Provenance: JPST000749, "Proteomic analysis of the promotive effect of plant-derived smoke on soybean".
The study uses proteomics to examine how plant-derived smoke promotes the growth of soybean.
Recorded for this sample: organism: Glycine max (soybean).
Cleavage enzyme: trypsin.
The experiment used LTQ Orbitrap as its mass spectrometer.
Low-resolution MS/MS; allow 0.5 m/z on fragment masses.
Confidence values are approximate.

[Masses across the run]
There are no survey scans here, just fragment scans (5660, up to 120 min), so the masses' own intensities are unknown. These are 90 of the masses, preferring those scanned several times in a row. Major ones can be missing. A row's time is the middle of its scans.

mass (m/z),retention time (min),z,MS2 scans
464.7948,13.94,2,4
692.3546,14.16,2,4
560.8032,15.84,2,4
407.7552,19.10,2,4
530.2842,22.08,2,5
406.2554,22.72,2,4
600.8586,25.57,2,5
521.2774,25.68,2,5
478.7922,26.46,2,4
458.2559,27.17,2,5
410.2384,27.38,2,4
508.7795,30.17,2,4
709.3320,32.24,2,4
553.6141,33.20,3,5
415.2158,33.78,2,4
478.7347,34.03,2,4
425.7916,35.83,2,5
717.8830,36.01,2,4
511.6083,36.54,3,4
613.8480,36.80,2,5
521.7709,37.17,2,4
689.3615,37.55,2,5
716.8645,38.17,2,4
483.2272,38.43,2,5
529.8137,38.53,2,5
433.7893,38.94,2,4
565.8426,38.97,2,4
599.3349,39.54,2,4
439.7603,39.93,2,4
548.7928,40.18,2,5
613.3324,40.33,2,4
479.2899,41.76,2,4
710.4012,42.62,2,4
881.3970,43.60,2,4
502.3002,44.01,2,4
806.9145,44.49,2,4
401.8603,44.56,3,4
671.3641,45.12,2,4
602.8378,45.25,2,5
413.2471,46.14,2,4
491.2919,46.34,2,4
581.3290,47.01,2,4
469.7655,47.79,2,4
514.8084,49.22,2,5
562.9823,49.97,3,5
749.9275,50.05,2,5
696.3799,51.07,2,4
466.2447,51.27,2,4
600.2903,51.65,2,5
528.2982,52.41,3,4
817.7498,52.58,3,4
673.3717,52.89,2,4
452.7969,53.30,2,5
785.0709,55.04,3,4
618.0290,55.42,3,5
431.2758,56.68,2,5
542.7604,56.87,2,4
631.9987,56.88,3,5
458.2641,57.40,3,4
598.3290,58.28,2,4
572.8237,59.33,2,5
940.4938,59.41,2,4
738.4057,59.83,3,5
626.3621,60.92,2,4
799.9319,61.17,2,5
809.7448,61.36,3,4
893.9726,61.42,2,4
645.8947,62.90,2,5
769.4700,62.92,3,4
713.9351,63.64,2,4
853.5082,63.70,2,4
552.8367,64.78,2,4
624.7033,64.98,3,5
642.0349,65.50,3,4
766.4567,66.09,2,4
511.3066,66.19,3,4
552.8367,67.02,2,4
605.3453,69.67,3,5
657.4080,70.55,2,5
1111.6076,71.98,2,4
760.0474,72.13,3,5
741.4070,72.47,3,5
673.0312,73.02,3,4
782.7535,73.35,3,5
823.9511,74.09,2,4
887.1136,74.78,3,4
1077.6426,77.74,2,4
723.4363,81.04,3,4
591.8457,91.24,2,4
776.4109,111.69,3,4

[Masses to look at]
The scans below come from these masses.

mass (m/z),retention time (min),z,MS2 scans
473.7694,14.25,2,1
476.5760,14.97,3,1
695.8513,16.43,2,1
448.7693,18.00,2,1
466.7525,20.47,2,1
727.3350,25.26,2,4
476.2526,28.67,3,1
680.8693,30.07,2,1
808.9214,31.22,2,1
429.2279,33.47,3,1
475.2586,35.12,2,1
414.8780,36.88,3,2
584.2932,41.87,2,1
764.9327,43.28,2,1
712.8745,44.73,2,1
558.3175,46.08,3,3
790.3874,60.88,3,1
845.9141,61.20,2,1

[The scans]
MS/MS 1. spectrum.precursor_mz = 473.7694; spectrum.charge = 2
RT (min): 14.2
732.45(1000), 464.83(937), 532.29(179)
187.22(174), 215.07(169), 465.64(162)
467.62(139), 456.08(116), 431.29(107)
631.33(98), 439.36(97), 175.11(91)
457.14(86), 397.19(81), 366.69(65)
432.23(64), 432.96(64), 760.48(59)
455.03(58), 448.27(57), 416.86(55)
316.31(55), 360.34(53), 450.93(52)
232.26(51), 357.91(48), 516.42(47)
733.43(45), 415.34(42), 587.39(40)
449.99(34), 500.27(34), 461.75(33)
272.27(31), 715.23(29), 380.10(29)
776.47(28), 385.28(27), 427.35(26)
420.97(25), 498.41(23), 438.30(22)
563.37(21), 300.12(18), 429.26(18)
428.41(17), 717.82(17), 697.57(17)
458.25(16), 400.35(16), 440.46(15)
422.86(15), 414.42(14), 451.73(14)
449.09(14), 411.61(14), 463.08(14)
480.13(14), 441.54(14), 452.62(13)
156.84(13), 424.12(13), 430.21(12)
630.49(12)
Peak annotations: 175.11 y1 +R, 232.26 y2 +G, 360.34 y3 +Q, 431.29 y4 +A, 532.29 y5 +T, 631.33 y6 +V, 732.45 y7 +T, 415.34 b4, 516.42 b5 +T, 587.39 b6 +A, 397.19 b4-H2O, 498.41 b5-H2O, 187.22 a2, 215.07 b2 or y2-NH3, 464.83 precursor-H2O²⁺, 733.43 y7+i
Sequence: TITVTAQGR
Certainty: 99%

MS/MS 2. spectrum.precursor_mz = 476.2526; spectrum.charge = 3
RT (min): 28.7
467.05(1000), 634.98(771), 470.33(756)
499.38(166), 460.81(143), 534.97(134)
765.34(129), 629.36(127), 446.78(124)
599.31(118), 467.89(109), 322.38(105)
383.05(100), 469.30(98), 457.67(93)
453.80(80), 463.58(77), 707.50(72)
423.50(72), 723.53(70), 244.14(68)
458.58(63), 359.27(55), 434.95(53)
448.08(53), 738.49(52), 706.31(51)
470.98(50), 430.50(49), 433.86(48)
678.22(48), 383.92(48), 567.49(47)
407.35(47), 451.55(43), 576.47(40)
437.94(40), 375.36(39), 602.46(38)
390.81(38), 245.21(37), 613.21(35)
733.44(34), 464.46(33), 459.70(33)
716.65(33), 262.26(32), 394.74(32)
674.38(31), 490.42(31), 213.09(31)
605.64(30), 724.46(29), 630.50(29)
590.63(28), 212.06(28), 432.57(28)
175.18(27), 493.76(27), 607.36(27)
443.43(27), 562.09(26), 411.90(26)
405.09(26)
Peak annotations: 175.18 y1 +R, 499.38 y9²⁺, 534.97 y10²⁺ +A, 599.31 y11²⁺ +E, 634.98 y12²⁺ +A, 359.27 b4, 469.30 b6-H2O, 470.33 precursor-H2O³⁺
Sequence: ASAEAGHPTFALVR
Certainty: 99%

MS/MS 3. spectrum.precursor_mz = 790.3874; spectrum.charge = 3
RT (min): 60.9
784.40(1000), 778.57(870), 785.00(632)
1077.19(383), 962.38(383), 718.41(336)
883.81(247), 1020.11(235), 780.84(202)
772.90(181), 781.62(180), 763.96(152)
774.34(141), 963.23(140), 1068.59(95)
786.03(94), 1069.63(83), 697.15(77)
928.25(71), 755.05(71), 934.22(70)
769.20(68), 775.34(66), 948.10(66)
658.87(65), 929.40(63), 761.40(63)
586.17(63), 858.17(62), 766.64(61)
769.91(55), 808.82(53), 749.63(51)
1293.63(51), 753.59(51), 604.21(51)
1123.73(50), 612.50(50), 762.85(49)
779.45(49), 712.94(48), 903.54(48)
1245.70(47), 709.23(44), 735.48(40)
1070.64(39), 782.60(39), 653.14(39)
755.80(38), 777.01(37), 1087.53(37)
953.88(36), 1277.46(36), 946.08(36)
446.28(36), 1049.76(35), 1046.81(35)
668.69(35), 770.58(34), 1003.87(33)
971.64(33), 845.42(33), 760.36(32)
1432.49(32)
Peak annotations: 755.05 y14²⁺, 883.81 y16²⁺ +EQ, 934.22 y17²⁺ +T, 962.38 y18²⁺ +G, 1020.11 y19²⁺ +D, 1077.19 y20²⁺ +N, 718.41 y20³⁺, 446.28 b4, 604.21 b6 +GT, 772.90 b15²⁺, 586.17 b6-H2O, 763.96 b15-H2O²⁺, 784.40 precursor-H2O³⁺
Sequence: DTNDGTEQALVAELSALDEHLK
Certainty: 90%

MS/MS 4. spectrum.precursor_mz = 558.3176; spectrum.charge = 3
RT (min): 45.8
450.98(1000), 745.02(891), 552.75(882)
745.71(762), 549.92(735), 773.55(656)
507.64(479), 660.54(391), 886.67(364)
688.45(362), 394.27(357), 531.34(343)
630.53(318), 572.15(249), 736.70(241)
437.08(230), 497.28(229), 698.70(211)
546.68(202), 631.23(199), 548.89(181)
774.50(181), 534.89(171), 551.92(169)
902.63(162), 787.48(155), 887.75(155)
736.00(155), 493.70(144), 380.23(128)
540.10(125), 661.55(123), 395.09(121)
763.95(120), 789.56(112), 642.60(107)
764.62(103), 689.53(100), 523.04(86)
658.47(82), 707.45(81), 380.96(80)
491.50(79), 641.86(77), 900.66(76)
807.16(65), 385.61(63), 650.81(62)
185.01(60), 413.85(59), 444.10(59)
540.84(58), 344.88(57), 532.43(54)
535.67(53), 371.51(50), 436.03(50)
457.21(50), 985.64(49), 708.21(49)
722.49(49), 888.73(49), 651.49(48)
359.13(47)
Peak annotations: none made
Sequence: unknown

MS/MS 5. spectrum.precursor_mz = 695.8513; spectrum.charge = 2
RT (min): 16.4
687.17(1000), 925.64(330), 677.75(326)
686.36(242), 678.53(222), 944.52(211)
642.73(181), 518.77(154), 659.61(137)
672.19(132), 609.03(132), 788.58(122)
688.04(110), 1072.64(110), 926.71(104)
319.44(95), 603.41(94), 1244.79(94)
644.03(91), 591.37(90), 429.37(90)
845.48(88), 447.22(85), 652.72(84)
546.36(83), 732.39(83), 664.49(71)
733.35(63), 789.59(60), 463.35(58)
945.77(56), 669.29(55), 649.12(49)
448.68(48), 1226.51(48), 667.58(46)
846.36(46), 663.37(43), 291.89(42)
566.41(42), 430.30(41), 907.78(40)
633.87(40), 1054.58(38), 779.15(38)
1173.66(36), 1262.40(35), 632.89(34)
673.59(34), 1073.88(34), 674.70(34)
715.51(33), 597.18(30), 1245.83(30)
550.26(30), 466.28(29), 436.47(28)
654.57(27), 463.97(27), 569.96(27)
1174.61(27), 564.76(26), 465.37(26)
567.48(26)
Peak annotations: 319.44 y3 +TAK, 447.22 y4 +Q, 546.36 y5 +V, 659.61 y6 +L, 788.58 y7 +E, 925.64 y8 +H, 463.35 y8²⁺, 609.03 y10²⁺ +YQ, 652.72 y11²⁺ +S, 466.28 b4, 603.41 b5 +H, 732.39 b6 +E, 845.48 b7 +L, 944.52 b8 +V, 1072.64 b9 +Q, 1173.66 b10 +T, 1244.79 b11 +A, 429.37 y4-H2O, 715.51 b6-NH3, 1054.58 b9-H2O, 687.17 precursor-H2O²⁺, 789.59 y7+i, 846.36 b7+i, 926.71 y8+i, 1174.61 b10+i, 1245.83 b11+i
Sequence: SSYQHELVQTAK
Certainty: 99%

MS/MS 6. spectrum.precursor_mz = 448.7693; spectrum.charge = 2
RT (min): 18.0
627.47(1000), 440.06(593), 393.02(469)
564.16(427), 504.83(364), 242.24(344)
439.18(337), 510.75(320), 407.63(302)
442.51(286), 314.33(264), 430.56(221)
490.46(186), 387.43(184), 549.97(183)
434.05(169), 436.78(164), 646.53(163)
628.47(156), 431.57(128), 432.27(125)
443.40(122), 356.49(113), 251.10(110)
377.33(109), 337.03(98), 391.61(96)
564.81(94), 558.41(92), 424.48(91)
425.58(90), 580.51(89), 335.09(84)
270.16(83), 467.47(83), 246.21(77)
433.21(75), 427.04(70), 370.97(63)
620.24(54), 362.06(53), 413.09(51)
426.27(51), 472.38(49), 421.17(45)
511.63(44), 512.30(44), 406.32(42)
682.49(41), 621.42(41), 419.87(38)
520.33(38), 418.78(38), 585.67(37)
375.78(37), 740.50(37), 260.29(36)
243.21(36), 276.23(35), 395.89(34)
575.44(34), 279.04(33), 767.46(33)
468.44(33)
Peak annotations: 276.23 y2 +EK, 377.33 y3 +T, 490.46 y4 +L, 627.47 y5 +H, 314.33 y5²⁺, 740.50 y6 +L, 270.16 b2 +RL, 520.33 b4 +HL, 472.38 y4-H2O, 242.24 a2, 440.06 precursor-H2O²⁺, 628.47 y5+i
Sequence: RLHLTEK
Certainty: 90%

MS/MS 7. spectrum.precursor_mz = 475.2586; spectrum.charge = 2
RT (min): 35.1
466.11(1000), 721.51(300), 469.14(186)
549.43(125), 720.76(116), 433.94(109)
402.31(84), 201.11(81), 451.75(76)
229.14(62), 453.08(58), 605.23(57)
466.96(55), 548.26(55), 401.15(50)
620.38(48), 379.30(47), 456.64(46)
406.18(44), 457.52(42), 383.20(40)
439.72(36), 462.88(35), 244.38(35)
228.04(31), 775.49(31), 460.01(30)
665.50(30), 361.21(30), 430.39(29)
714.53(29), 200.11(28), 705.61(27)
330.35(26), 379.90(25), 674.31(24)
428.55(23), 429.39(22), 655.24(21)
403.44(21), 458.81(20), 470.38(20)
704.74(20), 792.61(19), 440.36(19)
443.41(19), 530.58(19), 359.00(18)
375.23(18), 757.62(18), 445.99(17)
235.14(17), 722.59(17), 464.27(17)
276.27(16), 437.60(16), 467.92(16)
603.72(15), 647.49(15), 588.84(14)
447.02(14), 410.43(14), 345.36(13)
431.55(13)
Peak annotations: 402.31 y4, 549.43 y5 +F, 620.38 y6 +A, 721.51 y7 +T, 229.14 b2 +DI, 330.35 b3 +T, 401.15 b4 +A, 548.26 b5 +F, 605.23 b6 +G, 775.49 b8 +GI, 383.20 b4-H2O, 201.11 a2, 466.11 precursor-H2O²⁺, 403.44 y4+i, 722.59 y7+i
Sequence: DITAFGGIR
Certainty: 99%

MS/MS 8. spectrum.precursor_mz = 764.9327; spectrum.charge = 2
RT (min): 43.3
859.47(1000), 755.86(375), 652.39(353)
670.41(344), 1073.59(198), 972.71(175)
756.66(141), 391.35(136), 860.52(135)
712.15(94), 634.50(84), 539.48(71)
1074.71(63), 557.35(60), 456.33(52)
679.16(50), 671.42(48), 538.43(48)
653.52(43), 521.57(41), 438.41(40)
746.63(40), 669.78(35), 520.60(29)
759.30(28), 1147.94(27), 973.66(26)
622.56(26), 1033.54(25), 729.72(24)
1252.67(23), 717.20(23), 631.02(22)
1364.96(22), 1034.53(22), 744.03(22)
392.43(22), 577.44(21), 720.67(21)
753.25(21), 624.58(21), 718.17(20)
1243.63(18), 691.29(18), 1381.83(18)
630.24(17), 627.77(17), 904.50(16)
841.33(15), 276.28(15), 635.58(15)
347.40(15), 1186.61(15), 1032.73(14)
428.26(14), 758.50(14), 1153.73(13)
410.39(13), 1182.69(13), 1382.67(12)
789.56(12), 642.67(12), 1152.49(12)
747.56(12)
Peak annotations: 577.44 y5, 859.47 y8 +PAN, 972.71 y9 +L, 1073.59 y10 +T, 622.56 y12²⁺ +GL, 456.33 b5, 557.35 b6 +T, 670.41 b7 +L, 1182.69 b12, 438.41 b5-H2O, 539.48 b6-H2O, 652.39 b7-H2O, 1252.67 b13-NH3, 755.86 precursor-H2O²⁺, 653.52 b7-H2O+i, 671.42 b7+i, 860.52 y8+i, 973.66 y9+i, 1074.71 y10+i
Sequence: ATLGLTLPANTESLK
Certainty: 99%

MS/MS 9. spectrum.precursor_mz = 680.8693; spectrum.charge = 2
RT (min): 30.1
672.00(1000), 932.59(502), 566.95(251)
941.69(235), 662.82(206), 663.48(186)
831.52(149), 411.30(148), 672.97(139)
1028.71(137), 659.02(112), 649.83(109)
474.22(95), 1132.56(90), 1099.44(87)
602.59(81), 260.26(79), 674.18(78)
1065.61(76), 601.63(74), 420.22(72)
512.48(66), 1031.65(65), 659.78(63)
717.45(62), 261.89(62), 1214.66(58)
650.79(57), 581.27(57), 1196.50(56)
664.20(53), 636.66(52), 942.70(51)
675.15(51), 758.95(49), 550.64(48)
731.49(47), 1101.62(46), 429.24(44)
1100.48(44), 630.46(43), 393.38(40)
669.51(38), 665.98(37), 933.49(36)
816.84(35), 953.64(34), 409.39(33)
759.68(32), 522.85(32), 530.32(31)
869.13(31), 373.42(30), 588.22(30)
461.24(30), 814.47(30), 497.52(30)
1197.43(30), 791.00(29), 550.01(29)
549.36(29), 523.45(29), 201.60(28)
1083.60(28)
Peak annotations: 260.26 y2 +LK, 373.42 y3 +I, 474.22 y4 +T, 602.59 y6 +GA, 717.45 y7 +D, 831.52 y8 +N, 932.59 y9 +T, 1031.65 y10 +V, 1132.56 y11 +T, 566.95 y11²⁺, 429.24 b4, 530.32 b5 +T, 1101.62 b11, 1214.66 b12 +L, 814.47 y8-NH3, 411.30 b4-H2O, 512.48 b5-H2O, 1083.60 b11-H2O, 672.00 precursor-H2O²⁺, 933.49 y9+i
Sequence: EVTVTNDGATILK
Certainty: 99%

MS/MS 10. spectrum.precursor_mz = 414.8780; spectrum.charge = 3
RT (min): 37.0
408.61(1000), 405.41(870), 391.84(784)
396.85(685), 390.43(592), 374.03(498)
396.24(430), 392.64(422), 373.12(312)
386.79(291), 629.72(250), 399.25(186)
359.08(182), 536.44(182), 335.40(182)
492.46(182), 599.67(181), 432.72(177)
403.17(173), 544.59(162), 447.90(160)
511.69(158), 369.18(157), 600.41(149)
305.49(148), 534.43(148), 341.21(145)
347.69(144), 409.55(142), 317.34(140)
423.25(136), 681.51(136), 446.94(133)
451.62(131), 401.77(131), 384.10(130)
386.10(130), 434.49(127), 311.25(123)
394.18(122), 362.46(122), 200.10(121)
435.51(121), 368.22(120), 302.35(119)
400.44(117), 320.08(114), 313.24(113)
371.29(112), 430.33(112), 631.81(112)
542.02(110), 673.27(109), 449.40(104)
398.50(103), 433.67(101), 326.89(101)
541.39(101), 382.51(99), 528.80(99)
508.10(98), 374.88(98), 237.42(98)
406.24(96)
Peak annotations: none made
Sequence: not identified

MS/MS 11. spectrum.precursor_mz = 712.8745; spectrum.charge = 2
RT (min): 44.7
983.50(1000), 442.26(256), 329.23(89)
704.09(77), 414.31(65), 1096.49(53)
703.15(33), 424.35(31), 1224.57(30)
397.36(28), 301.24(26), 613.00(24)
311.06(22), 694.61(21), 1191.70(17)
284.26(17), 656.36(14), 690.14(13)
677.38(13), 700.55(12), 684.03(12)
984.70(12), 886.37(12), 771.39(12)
Peak annotations: 771.39 y7, 983.50 y9 +PD, 1096.49 y10 +I, 1224.57 y12 +GA, 613.00 y12²⁺, 329.23 b4, 442.26 b5 +I, 311.06 b4-H2O, 424.35 b5-H2O, 301.24 a4, 414.31 a5, 704.09 precursor-H2O²⁺
Sequence: ISGAIPDSFGFVSK
Certainty: 99%

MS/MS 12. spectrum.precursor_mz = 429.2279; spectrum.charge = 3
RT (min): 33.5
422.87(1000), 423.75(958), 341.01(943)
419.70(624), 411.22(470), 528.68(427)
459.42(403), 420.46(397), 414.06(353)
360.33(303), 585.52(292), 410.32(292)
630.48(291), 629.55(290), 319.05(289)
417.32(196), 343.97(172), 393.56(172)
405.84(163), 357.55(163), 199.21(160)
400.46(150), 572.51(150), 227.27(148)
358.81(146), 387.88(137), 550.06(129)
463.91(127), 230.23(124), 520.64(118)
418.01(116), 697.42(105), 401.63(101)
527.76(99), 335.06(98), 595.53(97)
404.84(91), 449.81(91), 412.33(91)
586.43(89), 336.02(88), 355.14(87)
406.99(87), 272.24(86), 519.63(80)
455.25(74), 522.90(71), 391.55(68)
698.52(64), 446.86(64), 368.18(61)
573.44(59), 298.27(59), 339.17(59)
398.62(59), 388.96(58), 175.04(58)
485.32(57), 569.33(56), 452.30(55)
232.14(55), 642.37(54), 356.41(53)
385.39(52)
Peak annotations: 360.33 y3 +VNK, 459.42 y4 +V, 572.51 y5 +L, 418.01 y7²⁺ +DF, 452.30 b3 +WQH, 414.06 b6²⁺ +DFL, 463.91 b7²⁺ +V, 298.27 b2-NH3, 573.44 y5+i
Sequence: WQHDFLVVNK
Certainty: 85%

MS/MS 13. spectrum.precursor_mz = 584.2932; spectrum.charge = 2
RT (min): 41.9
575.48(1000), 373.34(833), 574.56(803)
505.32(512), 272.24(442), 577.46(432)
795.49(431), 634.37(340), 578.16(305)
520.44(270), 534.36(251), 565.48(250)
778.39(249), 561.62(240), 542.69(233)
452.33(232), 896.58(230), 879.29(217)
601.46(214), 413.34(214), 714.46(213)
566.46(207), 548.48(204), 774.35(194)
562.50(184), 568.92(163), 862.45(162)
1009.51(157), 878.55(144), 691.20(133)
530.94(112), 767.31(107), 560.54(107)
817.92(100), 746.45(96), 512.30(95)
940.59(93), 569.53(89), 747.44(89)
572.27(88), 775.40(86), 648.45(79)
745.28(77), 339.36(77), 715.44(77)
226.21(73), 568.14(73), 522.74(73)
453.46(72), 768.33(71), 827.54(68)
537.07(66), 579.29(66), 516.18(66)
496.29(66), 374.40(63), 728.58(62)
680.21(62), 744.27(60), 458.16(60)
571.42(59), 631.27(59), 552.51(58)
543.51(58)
Peak annotations: 272.24 y2 +PR, 373.34 y3 +T, 520.44 y4 +F, 634.37 y5 +N, 862.45 y7 +DL, 1009.51 y8 +F, 505.32 y8²⁺, 534.36 b5, 648.45 b6 +N, 795.49 b7 +F, 896.58 b8 +T, 778.39 b7-NH3, 878.55 b8-H2O, 575.48 precursor-H2O²⁺
Sequence: SAFDLNFTPR
Certainty: 99%

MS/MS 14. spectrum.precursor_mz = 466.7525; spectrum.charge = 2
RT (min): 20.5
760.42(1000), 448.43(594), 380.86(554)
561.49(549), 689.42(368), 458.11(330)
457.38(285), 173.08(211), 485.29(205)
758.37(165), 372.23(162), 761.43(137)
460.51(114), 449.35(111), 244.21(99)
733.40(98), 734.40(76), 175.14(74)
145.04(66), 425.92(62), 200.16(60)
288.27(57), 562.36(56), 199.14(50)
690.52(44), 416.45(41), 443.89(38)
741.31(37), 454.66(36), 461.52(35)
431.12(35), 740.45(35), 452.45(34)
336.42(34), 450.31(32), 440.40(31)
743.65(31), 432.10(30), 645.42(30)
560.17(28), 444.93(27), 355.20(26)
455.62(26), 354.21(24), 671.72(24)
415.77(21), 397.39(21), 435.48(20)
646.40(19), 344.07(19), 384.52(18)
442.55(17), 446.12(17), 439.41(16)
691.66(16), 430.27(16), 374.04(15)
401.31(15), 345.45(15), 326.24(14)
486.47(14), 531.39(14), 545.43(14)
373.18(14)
Peak annotations: 175.14 y1 +R, 288.27 y2 +L, 448.43 y3 +C[Carbamidomethyl], 561.49 y4 +I, 689.42 y5 +Q, 760.42 y6 +A, 380.86 y6²⁺, 173.08 b2 +TA, 244.21 b3 +A, 372.23 b4 +Q, 485.29 b5 +I, 645.42 b6 +C[Carbamidomethyl], 758.37 b7 +L, 354.21 b4-H2O, 355.20 b4-NH3, 740.45 b7-H2O, 741.31 b7-NH3, 458.11 precursor-H2O²⁺, 373.18 b4+i, 449.35 y3+i, 486.47 b5+i, 562.36 y4+i, 690.52 y5+i, 761.43 y6+i
Sequence: TAAQIC[Carbamidomethyl]LR
Certainty: 99%

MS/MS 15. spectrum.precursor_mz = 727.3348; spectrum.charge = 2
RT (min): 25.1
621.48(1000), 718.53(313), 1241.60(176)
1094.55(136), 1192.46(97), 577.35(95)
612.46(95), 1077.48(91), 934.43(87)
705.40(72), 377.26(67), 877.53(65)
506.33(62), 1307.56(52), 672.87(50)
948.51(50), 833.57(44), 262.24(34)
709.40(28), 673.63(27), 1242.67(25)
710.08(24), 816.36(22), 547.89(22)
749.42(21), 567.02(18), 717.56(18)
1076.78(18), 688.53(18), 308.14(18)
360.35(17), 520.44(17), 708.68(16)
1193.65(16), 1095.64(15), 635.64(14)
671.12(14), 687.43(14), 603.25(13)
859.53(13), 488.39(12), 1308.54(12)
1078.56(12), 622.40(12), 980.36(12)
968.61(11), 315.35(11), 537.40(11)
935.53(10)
Peak annotations: 262.24 y2 +DK, 377.26 y3 +D, 506.33 y4 +E, 577.35 y5 +A, 705.40 y6 +Q, 833.57 y7 +Q, 934.43 y8 +T, 1094.55 y9 +C[Carbamidomethyl], 547.89 y9²⁺, 1241.60 y10 +F, 749.42 b6, 877.53 b7 +Q, 948.51 b8 +A, 1192.46 b10 +ED, 1307.56 b11 +D, 816.36 y7-NH3, 612.46 y10-H2O²⁺, 859.53 b7-H2O, 621.48 b5 or y10²⁺, 1077.48 y9-NH3 or b9, 718.53 precursor-H2O²⁺, 935.53 y8+i, 1095.64 y9+i, 1193.65 b10+i, 1242.67 y10+i, 1308.54 b11+i
Sequence: LVFC[Carbamidomethyl]TQQAEDDK
Certainty: 99%

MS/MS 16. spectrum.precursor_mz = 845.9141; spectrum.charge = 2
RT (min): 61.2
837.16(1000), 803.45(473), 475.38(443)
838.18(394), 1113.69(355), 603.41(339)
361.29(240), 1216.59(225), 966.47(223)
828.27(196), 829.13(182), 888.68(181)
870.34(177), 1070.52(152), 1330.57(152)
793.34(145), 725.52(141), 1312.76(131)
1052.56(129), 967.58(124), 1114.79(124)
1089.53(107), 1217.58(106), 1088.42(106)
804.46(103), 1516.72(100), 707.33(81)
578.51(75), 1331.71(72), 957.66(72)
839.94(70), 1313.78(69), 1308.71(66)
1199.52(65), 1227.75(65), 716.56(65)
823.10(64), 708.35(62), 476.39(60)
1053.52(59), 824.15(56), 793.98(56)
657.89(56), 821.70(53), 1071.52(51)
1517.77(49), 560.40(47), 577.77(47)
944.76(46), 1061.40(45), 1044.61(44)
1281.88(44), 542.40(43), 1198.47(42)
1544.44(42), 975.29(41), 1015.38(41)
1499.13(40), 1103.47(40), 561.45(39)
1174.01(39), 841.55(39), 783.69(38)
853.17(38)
Peak annotations: 361.29 y2 +WR, 475.38 y3 +N, 603.41 y4 +Q, 716.56 y5 +L, 803.45 y6 +S, 966.47 y7 +Y, 1113.69 y8 +F, 578.51 b5, 725.52 b6 +F, 888.68 b7 +Y, 1088.42 b9 +SL, 1216.59 b10 +Q, 1330.57 b11 +N, 1516.72 b12 +W, 560.40 b5-H2O, 707.33 b6-H2O, 870.34 b7-H2O, 957.66 b8-H2O, 1070.52 b9-H2O, 1199.52 b10-NH3, 1312.76 b11-H2O, 837.16 precursor-H2O²⁺, 476.39 y3+i, 804.46 y6+i, 967.58 y7+i, 1071.52 b9-H2O+i, 1114.79 y8+i, 1217.58 b10+i, 1331.71 b11+i, 1517.77 b12+i
Sequence: EFTSLFYSLQNWR
Certainty: 99%

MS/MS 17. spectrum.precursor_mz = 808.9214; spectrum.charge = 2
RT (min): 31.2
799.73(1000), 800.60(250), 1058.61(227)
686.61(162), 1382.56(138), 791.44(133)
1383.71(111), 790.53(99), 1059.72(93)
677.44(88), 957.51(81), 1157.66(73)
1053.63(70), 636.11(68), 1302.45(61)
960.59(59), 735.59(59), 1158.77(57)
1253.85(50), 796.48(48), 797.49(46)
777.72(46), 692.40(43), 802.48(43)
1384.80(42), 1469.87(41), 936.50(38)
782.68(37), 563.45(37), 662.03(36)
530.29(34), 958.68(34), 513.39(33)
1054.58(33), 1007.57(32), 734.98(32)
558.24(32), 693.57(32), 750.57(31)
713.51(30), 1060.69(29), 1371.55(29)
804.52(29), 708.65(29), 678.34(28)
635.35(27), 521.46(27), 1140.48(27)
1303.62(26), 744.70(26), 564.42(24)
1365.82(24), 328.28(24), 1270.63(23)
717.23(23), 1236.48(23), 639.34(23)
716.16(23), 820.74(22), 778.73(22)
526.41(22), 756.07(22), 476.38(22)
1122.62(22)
Peak annotations: none made
Sequence: unidentified

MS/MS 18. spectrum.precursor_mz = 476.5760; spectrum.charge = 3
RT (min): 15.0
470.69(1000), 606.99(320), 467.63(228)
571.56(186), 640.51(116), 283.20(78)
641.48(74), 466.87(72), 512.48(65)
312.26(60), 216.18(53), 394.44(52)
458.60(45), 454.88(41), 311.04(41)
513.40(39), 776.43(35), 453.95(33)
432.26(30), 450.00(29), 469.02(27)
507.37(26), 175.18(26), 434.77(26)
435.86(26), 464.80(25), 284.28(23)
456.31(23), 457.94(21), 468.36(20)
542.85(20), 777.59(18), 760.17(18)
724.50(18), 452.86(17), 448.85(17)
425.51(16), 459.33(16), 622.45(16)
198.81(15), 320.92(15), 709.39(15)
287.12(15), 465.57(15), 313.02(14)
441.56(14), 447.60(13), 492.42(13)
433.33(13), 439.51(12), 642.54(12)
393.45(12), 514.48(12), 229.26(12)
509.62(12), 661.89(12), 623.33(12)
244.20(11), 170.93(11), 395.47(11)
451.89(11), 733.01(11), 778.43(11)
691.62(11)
Peak annotations: 175.18 y1 +R, 507.37 y9²⁺, 571.56 y11²⁺ +GA, 606.99 y12²⁺ +A, 216.18 b2 +NT, 470.69 precursor-H2O³⁺
Sequence: NTAGAANHQAVAFR
Certainty: 99%

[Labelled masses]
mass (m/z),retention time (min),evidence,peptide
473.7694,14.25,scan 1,TITVTAQGR
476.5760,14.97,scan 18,NTAGAANHQAVAFR
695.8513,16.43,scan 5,SSYQHELVQTAK
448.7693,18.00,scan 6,RLHLTEK
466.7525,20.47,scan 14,TAAQIC[Carbamidomethyl]LR
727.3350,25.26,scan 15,LVFC[Carbamidomethyl]TQQAEDDK
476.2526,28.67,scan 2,ASAEAGHPTFALVR
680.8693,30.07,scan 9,EVTVTNDGATILK
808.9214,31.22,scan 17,unassigned
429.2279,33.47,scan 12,WQHDFLVVNK
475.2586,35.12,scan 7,DITAFGGIR
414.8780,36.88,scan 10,unassigned
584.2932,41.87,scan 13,SAFDLNFTPR
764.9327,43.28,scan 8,ATLGLTLPANTESLK
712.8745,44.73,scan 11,ISGAIPDSFGFVSK
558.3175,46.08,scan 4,unassigned
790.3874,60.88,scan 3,DTNDGTEQALVAELSALDEHLK
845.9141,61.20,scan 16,EFTSLFYSLQNWR